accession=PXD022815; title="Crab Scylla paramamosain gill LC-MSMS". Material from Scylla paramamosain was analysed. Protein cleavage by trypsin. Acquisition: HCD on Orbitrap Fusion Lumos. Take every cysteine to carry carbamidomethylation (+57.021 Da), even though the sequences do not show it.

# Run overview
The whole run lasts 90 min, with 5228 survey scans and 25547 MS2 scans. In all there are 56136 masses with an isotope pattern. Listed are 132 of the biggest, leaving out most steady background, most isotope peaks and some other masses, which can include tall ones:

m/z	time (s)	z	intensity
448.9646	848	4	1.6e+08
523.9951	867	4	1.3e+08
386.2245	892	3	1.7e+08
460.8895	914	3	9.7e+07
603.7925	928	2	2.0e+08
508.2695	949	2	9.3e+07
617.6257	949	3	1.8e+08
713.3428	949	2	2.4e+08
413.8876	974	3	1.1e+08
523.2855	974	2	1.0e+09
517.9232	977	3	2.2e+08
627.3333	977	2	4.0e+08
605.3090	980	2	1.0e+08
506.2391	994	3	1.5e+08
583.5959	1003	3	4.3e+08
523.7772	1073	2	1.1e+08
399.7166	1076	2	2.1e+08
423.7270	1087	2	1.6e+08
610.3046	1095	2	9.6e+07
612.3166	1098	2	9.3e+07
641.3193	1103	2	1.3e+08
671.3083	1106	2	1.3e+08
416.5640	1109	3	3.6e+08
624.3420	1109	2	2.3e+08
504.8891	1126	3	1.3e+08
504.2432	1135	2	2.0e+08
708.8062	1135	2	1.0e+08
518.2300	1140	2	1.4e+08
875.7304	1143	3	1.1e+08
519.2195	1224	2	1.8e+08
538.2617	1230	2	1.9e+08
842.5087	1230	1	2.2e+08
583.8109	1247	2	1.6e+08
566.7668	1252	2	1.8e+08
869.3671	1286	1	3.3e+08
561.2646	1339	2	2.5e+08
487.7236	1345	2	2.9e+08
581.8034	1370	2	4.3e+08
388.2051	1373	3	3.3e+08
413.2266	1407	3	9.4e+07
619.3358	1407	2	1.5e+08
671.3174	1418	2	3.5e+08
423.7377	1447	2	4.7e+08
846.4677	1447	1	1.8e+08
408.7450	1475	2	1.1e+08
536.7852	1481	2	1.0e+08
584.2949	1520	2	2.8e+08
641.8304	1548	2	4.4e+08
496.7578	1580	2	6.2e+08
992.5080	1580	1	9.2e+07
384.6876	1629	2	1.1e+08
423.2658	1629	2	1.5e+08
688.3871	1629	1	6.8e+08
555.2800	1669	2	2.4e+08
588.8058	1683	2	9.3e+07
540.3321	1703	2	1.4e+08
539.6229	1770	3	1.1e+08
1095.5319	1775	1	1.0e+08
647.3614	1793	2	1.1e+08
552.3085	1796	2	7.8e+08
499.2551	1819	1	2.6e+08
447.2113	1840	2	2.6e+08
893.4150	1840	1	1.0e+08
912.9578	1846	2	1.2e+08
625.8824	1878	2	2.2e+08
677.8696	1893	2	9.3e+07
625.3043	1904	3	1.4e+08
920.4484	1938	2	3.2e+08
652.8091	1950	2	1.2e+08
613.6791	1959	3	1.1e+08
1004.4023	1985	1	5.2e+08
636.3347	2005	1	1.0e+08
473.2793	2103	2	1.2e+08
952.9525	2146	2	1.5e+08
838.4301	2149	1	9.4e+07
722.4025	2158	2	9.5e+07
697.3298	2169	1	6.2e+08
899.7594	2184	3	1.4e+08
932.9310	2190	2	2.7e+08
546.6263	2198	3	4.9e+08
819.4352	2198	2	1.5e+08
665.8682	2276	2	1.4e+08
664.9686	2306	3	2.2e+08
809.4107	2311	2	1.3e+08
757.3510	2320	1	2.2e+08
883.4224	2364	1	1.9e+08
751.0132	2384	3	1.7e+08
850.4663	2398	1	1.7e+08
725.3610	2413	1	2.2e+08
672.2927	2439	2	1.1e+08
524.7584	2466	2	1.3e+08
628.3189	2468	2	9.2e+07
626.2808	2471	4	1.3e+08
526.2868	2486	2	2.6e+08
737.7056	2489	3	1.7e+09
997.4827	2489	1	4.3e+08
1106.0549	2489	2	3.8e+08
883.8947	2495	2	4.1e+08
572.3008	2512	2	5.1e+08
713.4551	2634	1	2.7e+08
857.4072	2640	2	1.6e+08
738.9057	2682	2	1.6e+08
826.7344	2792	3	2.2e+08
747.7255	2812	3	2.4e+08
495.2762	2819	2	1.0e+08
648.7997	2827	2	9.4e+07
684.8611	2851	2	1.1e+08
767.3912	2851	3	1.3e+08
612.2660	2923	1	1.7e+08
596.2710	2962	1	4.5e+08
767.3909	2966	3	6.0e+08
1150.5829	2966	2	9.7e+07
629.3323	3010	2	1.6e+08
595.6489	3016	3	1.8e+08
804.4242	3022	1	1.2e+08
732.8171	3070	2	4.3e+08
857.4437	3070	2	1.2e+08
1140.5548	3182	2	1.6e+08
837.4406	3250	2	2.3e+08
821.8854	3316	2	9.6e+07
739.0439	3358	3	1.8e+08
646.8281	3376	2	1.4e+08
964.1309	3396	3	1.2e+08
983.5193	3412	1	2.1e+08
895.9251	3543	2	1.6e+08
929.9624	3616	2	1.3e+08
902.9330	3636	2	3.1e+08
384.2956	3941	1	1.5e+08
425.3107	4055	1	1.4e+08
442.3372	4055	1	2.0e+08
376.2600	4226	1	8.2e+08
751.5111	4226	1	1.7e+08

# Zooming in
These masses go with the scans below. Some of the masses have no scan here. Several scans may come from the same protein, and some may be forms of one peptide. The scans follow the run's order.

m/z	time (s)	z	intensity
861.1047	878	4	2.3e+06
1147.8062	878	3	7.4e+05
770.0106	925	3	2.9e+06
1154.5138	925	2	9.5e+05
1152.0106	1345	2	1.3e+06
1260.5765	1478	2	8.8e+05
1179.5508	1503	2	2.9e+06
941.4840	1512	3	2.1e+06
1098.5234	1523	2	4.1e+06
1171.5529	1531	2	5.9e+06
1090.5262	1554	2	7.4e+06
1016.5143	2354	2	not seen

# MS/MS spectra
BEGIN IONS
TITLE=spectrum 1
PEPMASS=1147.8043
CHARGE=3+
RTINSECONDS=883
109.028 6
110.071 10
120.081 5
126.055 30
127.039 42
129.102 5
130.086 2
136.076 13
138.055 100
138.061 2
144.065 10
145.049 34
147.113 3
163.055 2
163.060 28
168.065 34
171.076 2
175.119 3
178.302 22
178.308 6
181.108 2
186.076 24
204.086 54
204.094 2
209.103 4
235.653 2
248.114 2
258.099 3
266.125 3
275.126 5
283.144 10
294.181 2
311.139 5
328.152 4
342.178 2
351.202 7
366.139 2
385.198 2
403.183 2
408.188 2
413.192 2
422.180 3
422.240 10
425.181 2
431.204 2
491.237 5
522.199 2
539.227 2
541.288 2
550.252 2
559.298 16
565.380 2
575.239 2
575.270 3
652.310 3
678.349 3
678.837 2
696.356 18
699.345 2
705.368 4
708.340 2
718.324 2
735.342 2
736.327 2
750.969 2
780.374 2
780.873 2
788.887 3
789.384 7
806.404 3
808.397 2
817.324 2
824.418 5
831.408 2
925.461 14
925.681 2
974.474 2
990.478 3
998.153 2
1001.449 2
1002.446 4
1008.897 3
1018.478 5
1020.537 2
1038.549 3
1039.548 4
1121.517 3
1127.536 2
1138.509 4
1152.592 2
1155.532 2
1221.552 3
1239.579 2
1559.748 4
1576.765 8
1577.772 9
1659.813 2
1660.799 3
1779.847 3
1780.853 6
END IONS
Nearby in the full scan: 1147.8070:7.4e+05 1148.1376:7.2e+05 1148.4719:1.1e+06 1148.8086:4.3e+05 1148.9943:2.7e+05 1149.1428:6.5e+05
Candidates:
1. YFNN[Glycan:HexNAc2Hex9]LTQHHAGFK - good, 90%
Source protein: Cubilin (O3P69_001286, A0AAW0URK2)
Assigned peaks:
* 147.11 = y(1)
* 294.18 = y(2)
* 351.20 = y(3)
* 422.24 = y(4)
* 559.30 = y(5)
* 696.36 = y(6)
* 824.42 = y(7)
* 925.46 = y(8)
* 1038.55 = y(9)
* 1152.59 = y(10)
* 311.14 = b(2)
* 425.18 = b(3)
* 539.23 = b(4)
* 652.31 = b(5)
* 1018.48 = b(8)
* 1155.53 = b(9)
* 129.10 = y(1)-H2O
* 130.09 = y(1)-NH3
* 1020.54 = y(9)-H2O
* 522.20 = b(4)-NH3
* 735.34 = b(6)-H2O
* 736.33 = b(6)-NH3
* 1001.45 = b(8)-NH3
* 1138.51 = b(9)-NH3
* 283.14 = a(2)
* 990.48 = a(8)
* 1127.54 = a(9)
* 138.06 = oxonium HexNAc fragment
* 144.07 = oxonium HexNAc fragment
* 168.07 = oxonium HexNAc-2H2O
* 186.08 = oxonium HexNAc-H2O
* 204.09 = oxonium HexNAc
* 366.14 = oxonium HexHexNAc
* 788.89 = Y0++
* 1576.77 = Y0
* 1779.85 = Y1
* 181.11 = internal-HA-CO
* 209.10 = internal-HA
* 266.13 = internal-QH
* 275.13 = internal-HH
* 342.18 = internal-NNL
* 403.18 = internal-QHH
* 413.19 = internal-HAGF
* 110.07 = Imm-H
* 120.08 = Imm-F
* 136.08 = Imm-Y
* 1039.55 = y(9) 13C
* 1577.77 = Y0 13C
* 1780.85 = Y1 13C

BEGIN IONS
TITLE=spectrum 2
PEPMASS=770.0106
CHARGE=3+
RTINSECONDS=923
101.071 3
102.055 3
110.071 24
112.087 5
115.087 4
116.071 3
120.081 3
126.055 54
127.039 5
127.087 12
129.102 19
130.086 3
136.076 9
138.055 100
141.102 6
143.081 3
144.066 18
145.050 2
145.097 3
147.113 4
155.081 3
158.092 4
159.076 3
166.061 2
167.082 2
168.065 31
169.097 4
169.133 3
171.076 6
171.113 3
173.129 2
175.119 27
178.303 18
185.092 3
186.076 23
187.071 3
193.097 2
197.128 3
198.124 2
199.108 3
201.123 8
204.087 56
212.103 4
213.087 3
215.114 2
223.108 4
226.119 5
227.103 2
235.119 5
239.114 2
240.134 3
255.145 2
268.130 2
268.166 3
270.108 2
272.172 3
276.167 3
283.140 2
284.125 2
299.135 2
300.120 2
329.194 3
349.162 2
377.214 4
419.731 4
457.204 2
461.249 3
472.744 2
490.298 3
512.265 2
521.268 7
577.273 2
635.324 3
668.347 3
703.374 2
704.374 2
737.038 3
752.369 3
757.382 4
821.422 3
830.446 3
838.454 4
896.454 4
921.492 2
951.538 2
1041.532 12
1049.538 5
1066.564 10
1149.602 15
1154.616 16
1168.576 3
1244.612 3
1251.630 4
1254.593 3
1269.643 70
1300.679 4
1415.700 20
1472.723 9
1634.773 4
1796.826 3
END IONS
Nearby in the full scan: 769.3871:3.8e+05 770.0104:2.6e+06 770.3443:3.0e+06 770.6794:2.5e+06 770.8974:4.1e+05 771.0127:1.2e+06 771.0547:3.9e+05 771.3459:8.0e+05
Candidates:
1. DLPHN[Glycan:HexNAc3Hex3Fuc1]ITTR - good, 90%
Source protein: Cubilin (O3P69_001286, A0AAW0URK2)
Assigned peaks:
* 175.12 = y(1)
* 276.17 = y(2)
* 377.21 = y(3)
* 490.30 = y(4)
* 838.45 = y(7)
* 419.73 = y(7)++
* 951.54 = y(8)
* 577.27 = b(5)
* 158.09 = y(1)-NH3
* 821.42 = y(7)-NH3
* 201.12 = a(2)
* 138.06 = oxonium HexNAc fragment
* 144.07 = oxonium HexNAc fragment
* 168.07 = oxonium HexNAc-2H2O
* 186.08 = oxonium HexNAc-H2O
* 204.09 = oxonium HexNAc
* 635.32 = Y1++
* 1066.56 = Y0
* 1269.64 = Y1
* 1415.70 = Y1+Fuc
* 1472.72 = Y2
* 1634.77 = Y3
* 1796.83 = Y4
* 235.12 = internal-PH
* 349.16 = internal-PHN
* 110.07 = Imm-H
* 112.09 = Imm-R-NH3

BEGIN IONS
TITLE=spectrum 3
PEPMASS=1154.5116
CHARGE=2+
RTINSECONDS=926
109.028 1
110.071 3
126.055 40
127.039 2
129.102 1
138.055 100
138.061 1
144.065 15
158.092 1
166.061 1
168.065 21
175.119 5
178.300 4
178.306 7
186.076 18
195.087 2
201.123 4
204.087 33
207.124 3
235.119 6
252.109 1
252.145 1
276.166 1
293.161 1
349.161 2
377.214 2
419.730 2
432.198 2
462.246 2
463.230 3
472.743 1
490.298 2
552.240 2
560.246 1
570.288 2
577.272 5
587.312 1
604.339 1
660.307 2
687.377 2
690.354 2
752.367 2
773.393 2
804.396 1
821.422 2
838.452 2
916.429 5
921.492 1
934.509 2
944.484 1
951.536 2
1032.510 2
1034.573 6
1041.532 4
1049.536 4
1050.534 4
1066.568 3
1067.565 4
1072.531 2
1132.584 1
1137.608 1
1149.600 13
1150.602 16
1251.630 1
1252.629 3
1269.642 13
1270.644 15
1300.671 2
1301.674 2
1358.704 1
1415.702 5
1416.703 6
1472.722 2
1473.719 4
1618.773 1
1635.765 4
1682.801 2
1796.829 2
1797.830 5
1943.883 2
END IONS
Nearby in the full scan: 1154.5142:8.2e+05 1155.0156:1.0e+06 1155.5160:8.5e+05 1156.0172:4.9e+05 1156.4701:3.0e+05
Candidates:
1. DLPHN[Glycan:HexNAc3Hex3Fuc1]ITTR - good, 90%
Source protein: Cubilin (O3P69_001286, A0AAW0URK2)
Assigned peaks:
* 175.12 = y(1)
* 276.17 = y(2)
* 377.21 = y(3)
* 490.30 = y(4)
* 604.34 = y(5)
* 838.45 = y(7)
* 419.73 = y(7)++
* 951.54 = y(8)
* 463.23 = b(4)
* 577.27 = b(5)
* 690.35 = b(6)
* 158.09 = y(1)-NH3
* 587.31 = y(5)-NH3
* 821.42 = y(7)-NH3
* 934.51 = y(8)-NH3
* 560.25 = b(5)-NH3
* 773.39 = b(7)-H2O
* 201.12 = a(2)
* 138.06 = oxonium HexNAc fragment
* 144.07 = oxonium HexNAc fragment
* 168.07 = oxonium HexNAc-2H2O
* 186.08 = oxonium HexNAc-H2O
* 204.09 = oxonium HexNAc
* 1066.57 = Y0
* 1269.64 = Y1
* 1415.70 = Y1+Fuc
* 1472.72 = Y2
* 1618.77 = Y2+Fuc
* 1796.83 = Y4
* 207.12 = internal-PH-CO
* 235.12 = internal-PH
* 252.11 = internal-HN
* 349.16 = internal-PHN
* 462.25 = internal-LPHN
* 110.07 = Imm-H
* 1270.64 = Y1 13C
* 1416.70 = Y1+Fuc 13C
* 1473.72 = Y2 13C

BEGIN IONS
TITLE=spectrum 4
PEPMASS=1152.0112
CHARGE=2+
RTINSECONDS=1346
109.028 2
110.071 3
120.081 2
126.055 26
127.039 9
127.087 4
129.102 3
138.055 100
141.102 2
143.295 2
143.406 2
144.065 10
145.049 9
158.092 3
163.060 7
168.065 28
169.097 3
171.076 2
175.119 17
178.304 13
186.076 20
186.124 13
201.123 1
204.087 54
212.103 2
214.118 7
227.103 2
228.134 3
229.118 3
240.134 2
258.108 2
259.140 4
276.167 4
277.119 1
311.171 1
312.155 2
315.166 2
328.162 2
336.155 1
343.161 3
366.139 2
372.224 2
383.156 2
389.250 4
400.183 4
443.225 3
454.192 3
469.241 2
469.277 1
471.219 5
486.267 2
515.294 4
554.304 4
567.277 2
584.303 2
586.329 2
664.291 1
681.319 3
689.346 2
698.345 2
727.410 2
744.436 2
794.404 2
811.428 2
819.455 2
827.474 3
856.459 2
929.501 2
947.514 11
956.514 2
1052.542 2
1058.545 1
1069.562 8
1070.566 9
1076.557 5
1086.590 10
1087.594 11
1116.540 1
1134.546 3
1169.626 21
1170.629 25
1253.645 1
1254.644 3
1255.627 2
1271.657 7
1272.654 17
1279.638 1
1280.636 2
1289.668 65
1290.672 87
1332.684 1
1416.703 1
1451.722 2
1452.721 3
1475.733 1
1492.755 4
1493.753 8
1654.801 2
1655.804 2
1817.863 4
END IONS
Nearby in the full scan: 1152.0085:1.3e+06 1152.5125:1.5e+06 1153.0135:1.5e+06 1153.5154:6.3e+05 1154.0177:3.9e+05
Candidates:
1. NVEGALN[Glycan:HexNAc2Hex5]LTR - good, 90%
Source protein: Laminin subunit beta-1 (O3P69_007682, A0AAW0UY27)
Assigned peaks:
* 175.12 = y(1)
* 276.17 = y(2)
* 389.25 = y(3)
* 744.44 = y(7)
* 214.12 = b(2)
* 343.16 = b(3)
* 400.18 = b(4)
* 471.22 = b(5)
* 584.30 = b(6)
* 698.35 = b(7)
* 811.43 = b(8)
* 158.09 = y(1)-NH3
* 259.14 = y(2)-NH3
* 372.22 = y(3)-NH3
* 486.27 = y(4)-NH3
* 727.41 = y(7)-NH3
* 856.46 = y(8)-NH3
* 383.16 = b(4)-NH3
* 454.19 = b(5)-NH3
* 567.28 = b(6)-NH3
* 681.32 = b(7)-NH3
* 794.40 = b(8)-NH3
* 186.12 = a(2)
* 315.17 = a(3)
* 443.23 = a(5)
* 138.06 = oxonium HexNAc fragment
* 144.07 = oxonium HexNAc fragment
* 168.07 = oxonium HexNAc-2H2O
* 186.08 = oxonium HexNAc-H2O
* 204.09 = oxonium HexNAc
* 366.14 = oxonium HexHexNAc
* 1086.59 = Y0
* 1289.67 = Y1
* 1492.76 = Y2
* 1654.80 = Y3
* 201.12 = internal-VE-CO
* 228.13 = internal-LN
* 229.12 = internal-VE
* 258.11 = internal-EGA
* 1087.59 = Y0 13C
* 1290.67 = Y1 13C
* 1655.80 = Y3 13C

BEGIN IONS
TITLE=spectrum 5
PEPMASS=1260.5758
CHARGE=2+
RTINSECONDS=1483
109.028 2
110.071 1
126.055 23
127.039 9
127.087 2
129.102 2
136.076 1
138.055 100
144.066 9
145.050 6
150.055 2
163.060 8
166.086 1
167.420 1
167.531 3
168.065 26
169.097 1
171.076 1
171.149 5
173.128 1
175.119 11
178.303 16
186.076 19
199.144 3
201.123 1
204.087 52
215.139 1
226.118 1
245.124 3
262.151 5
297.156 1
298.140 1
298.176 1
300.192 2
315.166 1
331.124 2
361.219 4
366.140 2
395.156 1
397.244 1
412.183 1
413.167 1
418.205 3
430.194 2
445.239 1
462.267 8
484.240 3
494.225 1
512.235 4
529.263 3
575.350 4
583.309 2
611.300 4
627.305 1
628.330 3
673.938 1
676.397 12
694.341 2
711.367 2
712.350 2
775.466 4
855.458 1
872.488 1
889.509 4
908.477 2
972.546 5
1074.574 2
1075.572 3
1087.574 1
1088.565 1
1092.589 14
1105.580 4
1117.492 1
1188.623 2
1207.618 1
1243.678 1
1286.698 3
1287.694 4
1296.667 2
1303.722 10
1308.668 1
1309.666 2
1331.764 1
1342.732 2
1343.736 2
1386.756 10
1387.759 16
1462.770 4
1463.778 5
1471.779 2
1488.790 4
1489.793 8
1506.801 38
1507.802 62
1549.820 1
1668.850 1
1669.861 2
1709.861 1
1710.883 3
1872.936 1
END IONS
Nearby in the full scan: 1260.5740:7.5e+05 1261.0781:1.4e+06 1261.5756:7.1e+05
Candidates:
1. VVTDN[Glycan:HexNAc2Hex5]VTLTVSR - good, 90%
Source protein: Basement membrane-specific heparan sulfate proteoglycan core protein (O3P69_003490, A0AAW0UMJ9)
Assigned peaks:
* 175.12 = y(1)
* 262.15 = y(2)
* 361.22 = y(3)
* 462.27 = y(4)
* 575.35 = y(5)
* 676.40 = y(6)
* 775.47 = y(7)
* 889.51 = y(8)
* 1105.58 = y(10)
* 199.14 = b(2)
* 300.19 = b(3)
* 529.26 = b(5)
* 628.33 = b(6)
* 245.12 = y(2)-NH3
* 445.24 = y(4)-NH3
* 872.49 = y(8)-NH3
* 1087.57 = y(10)-H2O
* 1088.57 = y(10)-NH3
* 512.24 = b(5)-NH3
* 611.30 = b(6)-NH3
* 711.37 = b(7)-H2O
* 712.35 = b(7)-NH3
* 171.15 = a(2)
* 138.06 = oxonium HexNAc fragment
* 144.07 = oxonium HexNAc fragment
* 168.07 = oxonium HexNAc-2H2O
* 186.08 = oxonium HexNAc-H2O
* 204.09 = oxonium HexNAc
* 366.14 = oxonium HexHexNAc
* 1303.72 = Y0
* 1506.80 = Y1
* 173.13 = internal-VT-CO
* 201.12 = internal-VT
* 215.14 = internal-TL
* 297.16 = internal-NVT-H2O
* 315.17 = internal-NVT
* 331.12 = internal-TDN
* 430.19 = internal-VTDN
* 1507.80 = Y1 13C

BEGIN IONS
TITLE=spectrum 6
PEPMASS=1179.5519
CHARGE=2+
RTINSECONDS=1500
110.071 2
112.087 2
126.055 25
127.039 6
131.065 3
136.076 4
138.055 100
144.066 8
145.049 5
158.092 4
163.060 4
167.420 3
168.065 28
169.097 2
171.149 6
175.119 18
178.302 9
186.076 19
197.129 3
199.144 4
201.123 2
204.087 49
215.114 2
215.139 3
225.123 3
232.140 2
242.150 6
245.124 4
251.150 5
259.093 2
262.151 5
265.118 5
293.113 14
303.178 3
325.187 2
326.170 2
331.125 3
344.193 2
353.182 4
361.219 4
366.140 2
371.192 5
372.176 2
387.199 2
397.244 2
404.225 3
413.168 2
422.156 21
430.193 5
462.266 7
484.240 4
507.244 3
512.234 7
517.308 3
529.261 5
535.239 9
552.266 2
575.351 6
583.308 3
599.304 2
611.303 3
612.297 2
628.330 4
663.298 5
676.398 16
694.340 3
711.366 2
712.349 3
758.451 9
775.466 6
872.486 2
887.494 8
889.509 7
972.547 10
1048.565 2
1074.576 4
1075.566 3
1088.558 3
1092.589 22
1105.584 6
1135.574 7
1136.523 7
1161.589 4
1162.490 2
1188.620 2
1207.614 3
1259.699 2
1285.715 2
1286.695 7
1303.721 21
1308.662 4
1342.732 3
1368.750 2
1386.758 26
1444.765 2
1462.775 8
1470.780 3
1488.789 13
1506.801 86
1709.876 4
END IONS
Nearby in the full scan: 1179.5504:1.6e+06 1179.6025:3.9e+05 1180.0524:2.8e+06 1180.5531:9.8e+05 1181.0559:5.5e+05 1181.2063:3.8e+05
Candidates:
1. VVTDN[Glycan:HexNAc2Hex4]VTLTVSR - good, 90%
Source protein: Basement membrane-specific heparan sulfate proteoglycan core protein (O3P69_003490, A0AAW0UMJ9)
Assigned peaks:
* 175.12 = y(1)
* 262.15 = y(2)
* 361.22 = y(3)
* 462.27 = y(4)
* 575.35 = y(5)
* 676.40 = y(6)
* 775.47 = y(7)
* 889.51 = y(8)
* 1105.58 = y(10)
* 199.14 = b(2)
* 529.26 = b(5)
* 628.33 = b(6)
* 158.09 = y(1)-NH3
* 245.12 = y(2)-NH3
* 344.19 = y(3)-NH3
* 872.49 = y(8)-NH3
* 1088.56 = y(10)-NH3
* 512.23 = b(5)-NH3
* 611.30 = b(6)-NH3
* 711.37 = b(7)-H2O
* 712.35 = b(7)-NH3
* 171.15 = a(2)
* 138.06 = oxonium HexNAc fragment
* 144.07 = oxonium HexNAc fragment
* 168.07 = oxonium HexNAc-2H2O
* 186.08 = oxonium HexNAc-H2O
* 204.09 = oxonium HexNAc
* 366.14 = oxonium HexHexNAc
* 1303.72 = Y0
* 1506.80 = Y1
* 1709.88 = Y2
* 197.13 = internal-TL-H2O
* 201.12 = internal-VT
* 215.14 = internal-TL
* 331.13 = internal-TDN
* 430.19 = internal-VTDN
* 112.09 = Imm-R-NH3

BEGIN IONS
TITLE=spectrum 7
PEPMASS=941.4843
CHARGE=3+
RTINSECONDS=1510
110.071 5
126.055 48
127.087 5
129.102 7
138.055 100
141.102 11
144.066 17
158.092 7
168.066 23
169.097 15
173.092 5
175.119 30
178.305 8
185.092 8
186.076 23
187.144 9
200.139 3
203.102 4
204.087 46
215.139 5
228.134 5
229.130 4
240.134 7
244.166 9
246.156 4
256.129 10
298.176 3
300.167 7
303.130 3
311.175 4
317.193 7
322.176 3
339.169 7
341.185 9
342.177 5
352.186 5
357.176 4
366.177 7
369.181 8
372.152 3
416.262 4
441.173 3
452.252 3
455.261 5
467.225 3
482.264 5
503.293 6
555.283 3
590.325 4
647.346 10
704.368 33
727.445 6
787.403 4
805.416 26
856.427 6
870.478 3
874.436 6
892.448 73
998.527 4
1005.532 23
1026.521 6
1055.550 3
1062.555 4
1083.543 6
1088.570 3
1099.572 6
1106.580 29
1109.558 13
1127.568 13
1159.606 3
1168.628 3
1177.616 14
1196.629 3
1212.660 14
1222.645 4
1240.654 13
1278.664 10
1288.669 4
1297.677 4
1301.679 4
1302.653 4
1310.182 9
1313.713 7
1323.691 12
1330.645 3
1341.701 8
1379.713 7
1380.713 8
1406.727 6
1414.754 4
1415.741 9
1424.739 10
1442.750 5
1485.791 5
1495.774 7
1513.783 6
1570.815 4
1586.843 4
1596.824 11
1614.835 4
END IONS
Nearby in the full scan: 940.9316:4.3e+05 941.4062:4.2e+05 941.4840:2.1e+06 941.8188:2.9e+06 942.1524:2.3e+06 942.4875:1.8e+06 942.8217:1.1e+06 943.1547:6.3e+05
Candidates:
1. APAPERTTTTTLTTATISTGGSSVAAR with O-linked sugar of composition HexNAc1 (+203.079 Da) (unlocalised) - good, 90%
Source protein: Calponin-homology (CH) domain-containing protein (O3P69_019218, A0AAW0SWZ8)
Assigned peaks:
* 175.12 = y(1)
* 246.16 = y(2)
* 317.19 = y(3)
* 416.26 = y(4)
* 503.29 = y(5)
* 590.33 = y(6)
* 647.35 = y(7)
* 704.37 = y(8)
* 805.42 = y(9)
* 892.45 = y(10)
* 1005.53 = y(11)
* 1106.58 = y(12)
* 1177.62 = y(13)
* 1278.66 = y(14)
* 1379.71 = y(15)
* 169.10 = b(2)
* 240.13 = b(3)
* 1026.52 = b(10)
* 1127.57 = b(11)
* 1240.65 = b(12)
* 1341.70 = b(13)
* 1442.75 = b(14)
* 1513.78 = b(15)
* 1614.84 = b(16)
* 158.09 = y(1)-NH3
* 229.13 = y(2)-NH3
* 300.17 = y(3)-NH3
* 787.40 = y(9)-H2O
* 874.44 = y(10)-H2O
* 1088.57 = y(12)-H2O
* 1159.61 = y(13)-H2O
* 1109.56 = b(11)-H2O
* 555.28 = b(11)-H2O++
* 1222.65 = b(12)-H2O
* 1323.69 = b(13)-H2O
* 1424.74 = b(14)-H2O
* 1495.77 = b(15)-H2O
* 1596.82 = b(16)-H2O
* 141.10 = a(2)
* 998.53 = a(10)
* 1099.57 = a(11)
* 1212.66 = a(12)
* 1313.71 = a(13)
* 1414.75 = a(14)
* 1485.79 = a(15)
* 1586.84 = a(16)
* 138.06 = oxonium HexNAc fragment
* 144.07 = oxonium HexNAc fragment
* 168.07 = oxonium HexNAc-2H2O
* 186.08 = oxonium HexNAc-H2O
* 204.09 = oxonium HexNAc
* 1310.18 = Y0++
* 173.09 = internal-TA
* 185.09 = internal-TT-H2O
* 187.14 = internal-TL-CO
* 203.10 = internal-TT
* 215.14 = internal-TL
* 303.13 = internal-STGG
* 1380.71 = y(15) 13C

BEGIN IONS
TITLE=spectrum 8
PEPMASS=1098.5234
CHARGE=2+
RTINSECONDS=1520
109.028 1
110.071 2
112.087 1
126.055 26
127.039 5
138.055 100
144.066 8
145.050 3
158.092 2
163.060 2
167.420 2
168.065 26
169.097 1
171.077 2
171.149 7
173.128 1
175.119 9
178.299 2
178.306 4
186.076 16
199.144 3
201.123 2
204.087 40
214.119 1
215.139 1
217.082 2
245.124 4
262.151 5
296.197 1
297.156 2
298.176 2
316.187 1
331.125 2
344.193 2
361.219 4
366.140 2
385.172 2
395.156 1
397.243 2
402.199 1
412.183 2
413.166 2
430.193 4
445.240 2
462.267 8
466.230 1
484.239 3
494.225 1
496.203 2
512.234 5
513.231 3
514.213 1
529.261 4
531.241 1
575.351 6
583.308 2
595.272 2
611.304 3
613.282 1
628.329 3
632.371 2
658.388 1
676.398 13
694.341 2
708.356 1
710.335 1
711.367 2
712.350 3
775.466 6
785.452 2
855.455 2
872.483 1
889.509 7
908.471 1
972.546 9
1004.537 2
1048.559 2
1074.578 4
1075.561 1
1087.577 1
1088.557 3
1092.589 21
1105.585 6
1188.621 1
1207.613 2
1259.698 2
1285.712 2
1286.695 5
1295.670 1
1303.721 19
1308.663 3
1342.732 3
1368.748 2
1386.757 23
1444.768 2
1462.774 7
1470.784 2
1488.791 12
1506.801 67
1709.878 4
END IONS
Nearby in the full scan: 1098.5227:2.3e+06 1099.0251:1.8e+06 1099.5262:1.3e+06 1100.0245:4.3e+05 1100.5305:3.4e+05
Candidates:
1. VVTDN[Glycan:HexNAc2Hex3]VTLTVSR - good, 90%
Source protein: Basement membrane-specific heparan sulfate proteoglycan core protein (O3P69_003490, A0AAW0UMJ9)
Assigned peaks:
* 175.12 = y(1)
* 262.15 = y(2)
* 361.22 = y(3)
* 462.27 = y(4)
* 575.35 = y(5)
* 676.40 = y(6)
* 775.47 = y(7)
* 889.51 = y(8)
* 1004.54 = y(9)
* 1105.59 = y(10)
* 199.14 = b(2)
* 529.26 = b(5)
* 628.33 = b(6)
* 158.09 = y(1)-NH3
* 245.12 = y(2)-NH3
* 344.19 = y(3)-NH3
* 445.24 = y(4)-NH3
* 658.39 = y(6)-H2O
* 872.48 = y(8)-NH3
* 1087.58 = y(10)-H2O
* 1088.56 = y(10)-NH3
* 512.23 = b(5)-NH3
* 611.30 = b(6)-NH3
* 711.37 = b(7)-H2O
* 712.35 = b(7)-NH3
* 171.15 = a(2)
* 138.06 = oxonium HexNAc fragment
* 144.07 = oxonium HexNAc fragment
* 168.07 = oxonium HexNAc-2H2O
* 186.08 = oxonium HexNAc-H2O
* 204.09 = oxonium HexNAc
* 366.14 = oxonium HexHexNAc
* 1303.72 = Y0
* 1506.80 = Y1
* 1709.88 = Y2
* 173.13 = internal-VT-CO
* 201.12 = internal-VT
* 214.12 = internal-NV
* 215.14 = internal-TL
* 217.08 = internal-TD
* 298.18 = internal-TLT-H2O
* 316.19 = internal-TLT
* 331.13 = internal-TDN
* 430.19 = internal-VTDN
* 112.09 = Imm-R-NH3

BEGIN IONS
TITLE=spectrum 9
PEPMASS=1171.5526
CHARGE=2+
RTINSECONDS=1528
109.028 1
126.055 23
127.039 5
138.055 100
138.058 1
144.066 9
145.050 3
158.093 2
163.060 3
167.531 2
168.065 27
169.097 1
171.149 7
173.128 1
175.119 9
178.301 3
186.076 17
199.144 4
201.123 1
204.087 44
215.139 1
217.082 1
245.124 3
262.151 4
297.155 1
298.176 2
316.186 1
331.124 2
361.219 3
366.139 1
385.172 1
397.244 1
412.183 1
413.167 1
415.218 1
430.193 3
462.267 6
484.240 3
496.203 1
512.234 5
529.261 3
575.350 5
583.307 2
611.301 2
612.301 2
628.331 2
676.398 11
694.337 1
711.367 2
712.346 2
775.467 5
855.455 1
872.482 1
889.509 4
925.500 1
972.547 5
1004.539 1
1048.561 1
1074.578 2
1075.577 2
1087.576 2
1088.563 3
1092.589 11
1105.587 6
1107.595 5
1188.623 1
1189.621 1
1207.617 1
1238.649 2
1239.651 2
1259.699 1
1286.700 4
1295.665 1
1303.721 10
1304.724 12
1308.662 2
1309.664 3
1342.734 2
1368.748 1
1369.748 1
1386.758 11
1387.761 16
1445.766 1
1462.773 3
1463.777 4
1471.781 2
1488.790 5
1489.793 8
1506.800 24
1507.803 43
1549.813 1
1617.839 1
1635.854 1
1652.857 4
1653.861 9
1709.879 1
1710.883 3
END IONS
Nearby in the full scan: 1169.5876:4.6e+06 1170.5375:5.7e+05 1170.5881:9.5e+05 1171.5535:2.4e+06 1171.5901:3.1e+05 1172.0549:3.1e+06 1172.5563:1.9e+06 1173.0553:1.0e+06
Candidates:
1. VVTDN[Glycan:HexNAc2Hex3Fuc1]VTLTVSR - good, 90%
Source protein: Basement membrane-specific heparan sulfate proteoglycan core protein (O3P69_003490, A0AAW0UMJ9)
Assigned peaks:
* 175.12 = y(1)
* 262.15 = y(2)
* 361.22 = y(3)
* 462.27 = y(4)
* 575.35 = y(5)
* 676.40 = y(6)
* 775.47 = y(7)
* 889.51 = y(8)
* 1004.54 = y(9)
* 1105.59 = y(10)
* 199.14 = b(2)
* 415.22 = b(4)
* 529.26 = b(5)
* 628.33 = b(6)
* 158.09 = y(1)-NH3
* 245.12 = y(2)-NH3
* 872.48 = y(8)-NH3
* 1087.58 = y(10)-H2O
* 1088.56 = y(10)-NH3
* 512.23 = b(5)-NH3
* 611.30 = b(6)-NH3
* 711.37 = b(7)-H2O
* 712.35 = b(7)-NH3
* 925.50 = b(9)-H2O
* 171.15 = a(2)
* 138.06 = oxonium HexNAc fragment
* 144.07 = oxonium HexNAc fragment
* 168.07 = oxonium HexNAc-2H2O
* 186.08 = oxonium HexNAc-H2O
* 204.09 = oxonium HexNAc
* 366.14 = oxonium HexHexNAc
* 1303.72 = Y0
* 1506.80 = Y1
* 1652.86 = Y1+Fuc
* 1709.88 = Y2
* 173.13 = internal-VT-CO
* 201.12 = internal-VT
* 215.14 = internal-TL
* 217.08 = internal-TD
* 298.18 = internal-TLT-H2O
* 316.19 = internal-TLT
* 331.12 = internal-TDN
* 430.19 = internal-VTDN
* 1304.72 = Y0 13C
* 1507.80 = Y1 13C

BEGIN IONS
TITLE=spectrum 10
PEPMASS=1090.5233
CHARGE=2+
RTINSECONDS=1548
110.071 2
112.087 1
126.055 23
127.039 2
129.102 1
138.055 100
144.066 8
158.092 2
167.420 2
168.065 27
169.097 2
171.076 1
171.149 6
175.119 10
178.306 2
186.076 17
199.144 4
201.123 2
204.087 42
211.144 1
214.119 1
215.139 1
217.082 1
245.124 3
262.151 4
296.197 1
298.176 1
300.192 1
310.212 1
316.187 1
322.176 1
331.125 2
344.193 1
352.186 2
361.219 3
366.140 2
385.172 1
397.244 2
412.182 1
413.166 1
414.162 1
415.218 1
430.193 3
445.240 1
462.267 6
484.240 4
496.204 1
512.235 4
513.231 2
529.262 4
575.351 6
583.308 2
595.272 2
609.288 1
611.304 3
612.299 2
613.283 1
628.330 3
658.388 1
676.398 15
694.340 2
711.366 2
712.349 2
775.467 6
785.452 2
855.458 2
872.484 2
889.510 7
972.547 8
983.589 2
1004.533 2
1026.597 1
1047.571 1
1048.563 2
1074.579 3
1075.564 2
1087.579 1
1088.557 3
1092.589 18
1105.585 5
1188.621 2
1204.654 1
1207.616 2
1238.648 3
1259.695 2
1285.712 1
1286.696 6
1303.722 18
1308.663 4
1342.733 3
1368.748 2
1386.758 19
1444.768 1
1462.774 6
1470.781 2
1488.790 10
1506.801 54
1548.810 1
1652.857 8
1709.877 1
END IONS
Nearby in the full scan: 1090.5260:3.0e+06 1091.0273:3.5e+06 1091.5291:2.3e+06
Candidates:
1. VVTDN[Glycan:HexNAc2Hex2Fuc1]VTLTVSR - good, 90%
Source protein: Basement membrane-specific heparan sulfate proteoglycan core protein (O3P69_003490, A0AAW0UMJ9)
Assigned peaks:
* 175.12 = y(1)
* 262.15 = y(2)
* 361.22 = y(3)
* 462.27 = y(4)
* 575.35 = y(5)
* 676.40 = y(6)
* 775.47 = y(7)
* 889.51 = y(8)
* 1004.53 = y(9)
* 1105.59 = y(10)
* 1204.65 = y(11)
* 199.14 = b(2)
* 300.19 = b(3)
* 415.22 = b(4)
* 529.26 = b(5)
* 628.33 = b(6)
* 158.09 = y(1)-NH3
* 245.12 = y(2)-NH3
* 344.19 = y(3)-NH3
* 445.24 = y(4)-NH3
* 658.39 = y(6)-H2O
* 872.48 = y(8)-NH3
* 1087.58 = y(10)-H2O
* 1088.56 = y(10)-NH3
* 512.24 = b(5)-NH3
* 611.30 = b(6)-NH3
* 711.37 = b(7)-H2O
* 712.35 = b(7)-NH3
* 171.15 = a(2)
* 138.06 = oxonium HexNAc fragment
* 144.07 = oxonium HexNAc fragment
* 168.07 = oxonium HexNAc-2H2O
* 186.08 = oxonium HexNAc-H2O
* 204.09 = oxonium HexNAc
* 366.14 = oxonium HexHexNAc
* 1303.72 = Y0
* 1506.80 = Y1
* 1652.86 = Y1+Fuc
* 1709.88 = Y2
* 201.12 = internal-VT
* 214.12 = internal-NV
* 215.14 = internal-TL
* 217.08 = internal-TD
* 298.18 = internal-TLT-H2O
* 316.19 = internal-TLT
* 331.13 = internal-TDN
* 430.19 = internal-VTDN
* 112.09 = Imm-R-NH3

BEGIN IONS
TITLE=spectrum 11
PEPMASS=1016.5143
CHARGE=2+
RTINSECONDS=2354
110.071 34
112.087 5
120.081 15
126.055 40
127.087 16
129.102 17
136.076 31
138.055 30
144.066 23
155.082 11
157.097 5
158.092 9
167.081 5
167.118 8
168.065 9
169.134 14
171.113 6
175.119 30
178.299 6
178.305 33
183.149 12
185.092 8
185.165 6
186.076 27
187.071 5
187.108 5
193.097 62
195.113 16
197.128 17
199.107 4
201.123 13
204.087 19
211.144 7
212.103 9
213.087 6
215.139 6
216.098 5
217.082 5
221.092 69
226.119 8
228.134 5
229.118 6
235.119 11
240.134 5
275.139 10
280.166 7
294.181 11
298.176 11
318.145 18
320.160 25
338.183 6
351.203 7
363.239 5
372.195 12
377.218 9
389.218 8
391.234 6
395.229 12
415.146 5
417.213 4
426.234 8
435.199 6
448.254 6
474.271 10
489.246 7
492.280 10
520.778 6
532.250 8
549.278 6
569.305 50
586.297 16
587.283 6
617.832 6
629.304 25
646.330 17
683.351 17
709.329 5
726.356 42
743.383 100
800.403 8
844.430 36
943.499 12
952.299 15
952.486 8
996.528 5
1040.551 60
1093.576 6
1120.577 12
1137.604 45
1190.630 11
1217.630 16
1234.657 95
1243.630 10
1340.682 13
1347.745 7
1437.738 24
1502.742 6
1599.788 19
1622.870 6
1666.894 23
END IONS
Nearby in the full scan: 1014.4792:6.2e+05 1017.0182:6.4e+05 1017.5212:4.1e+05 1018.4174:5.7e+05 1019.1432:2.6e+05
Candidates:
1. GYVLPPPVT[Glycan:O-HexNAc1Hex1]PPPNYR - good, 90%
Source protein: Collagen IV NC1 domain-containing protein (O3P69_006572, A0AAW0U336)
Assigned peaks:
* 175.12 = y(1)
* 338.18 = y(2)
* 549.28 = y(4)
* 646.33 = y(5)
* 743.38 = y(6)
* 844.43 = y(7)
* 943.50 = y(8)
* 1040.55 = y(9)
* 520.78 = y(9)++
* 1137.60 = y(10)
* 569.31 = y(10)++
* 1234.66 = y(11)
* 617.83 = y(11)++
* 1347.75 = y(12)
* 221.09 = b(2)
* 320.16 = b(3)
* 158.09 = y(1)-NH3
* 435.20 = y(3)-NH3
* 532.25 = y(4)-NH3
* 629.30 = y(5)-NH3
* 726.36 = y(6)-NH3
* 1120.58 = y(10)-NH3
* 1217.63 = y(11)-NH3
* 193.10 = a(2)
* 138.06 = oxonium HexNAc fragment
* 144.07 = oxonium HexNAc fragment
* 168.07 = oxonium HexNAc-2H2O
* 186.08 = oxonium HexNAc-H2O
* 204.09 = oxonium HexNAc
* 1666.89 = Y0
* 167.12 = internal-PP-CO
* 169.13 = internal-PV-CO
* 171.11 = internal-TP-CO
* 183.15 = internal-LP-CO
* 195.11 = internal-PP
* 197.13 = internal-PV
* 199.11 = internal-TP
* 201.12 = internal-VT
* 211.14 = internal-LP
* 212.10 = internal-PN
* 280.17 = internal-PVT-H2O
* 294.18 = internal-PPV
* 298.18 = internal-PVT
* 391.23 = internal-PPPV
* 395.23 = internal-PPVT
* 492.28 = internal-PPPVT
* 112.09 = Imm-R-NH3
* 136.08 = Imm-Y

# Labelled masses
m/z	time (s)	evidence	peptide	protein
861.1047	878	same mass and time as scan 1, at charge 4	YFNN[Glycan:HexNAc2Hex9]LTQHHAGFK	Cubilin (A0AAW0URK2)
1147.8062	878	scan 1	YFNN[Glycan:HexNAc2Hex9]LTQHHAGFK	Cubilin (A0AAW0URK2)
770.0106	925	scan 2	DLPHN[Glycan:HexNAc3Hex3Fuc1]ITTR	Cubilin (A0AAW0URK2)
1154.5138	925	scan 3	DLPHN[Glycan:HexNAc3Hex3Fuc1]ITTR	Cubilin (A0AAW0URK2)
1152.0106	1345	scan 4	NVEGALN[Glycan:HexNAc2Hex5]LTR	Laminin subunit beta-1 (A0AAW0UY27)
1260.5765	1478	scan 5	VVTDN[Glycan:HexNAc2Hex5]VTLTVSR	Basement membrane-specific heparan sulfate proteoglycan core protein (A0AAW0UMJ9)
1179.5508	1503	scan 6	VVTDN[Glycan:HexNAc2Hex4]VTLTVSR	Basement membrane-specific heparan sulfate proteoglycan core protein (A0AAW0UMJ9)
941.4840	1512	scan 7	APAPERTTTTTLTTATISTGGSSVAAR + O-linked sugar of composition HexNAc1 (+203.079 Da) (site open)	Calponin-homology (CH) domain-containing protein (A0AAW0SWZ8)
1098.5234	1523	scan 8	VVTDN[Glycan:HexNAc2Hex3]VTLTVSR	Basement membrane-specific heparan sulfate proteoglycan core protein (A0AAW0UMJ9)
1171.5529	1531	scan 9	VVTDN[Glycan:HexNAc2Hex3Fuc1]VTLTVSR	Basement membrane-specific heparan sulfate proteoglycan core protein (A0AAW0UMJ9)
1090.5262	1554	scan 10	VVTDN[Glycan:HexNAc2Hex2Fuc1]VTLTVSR	Basement membrane-specific heparan sulfate proteoglycan core protein (A0AAW0UMJ9)
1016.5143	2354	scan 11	GYVLPPPVT[Glycan:O-HexNAc1Hex1]PPPNYR	Collagen IV NC1 domain-containing protein (A0AAW0U336)

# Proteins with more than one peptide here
- Scans 1, 2 and 3: 2 peptides of Cubilin (O3P69_001286, A0AAW0URK2). These scans cover residues 3078-3090 and 3765-3773 of its 4429 residues.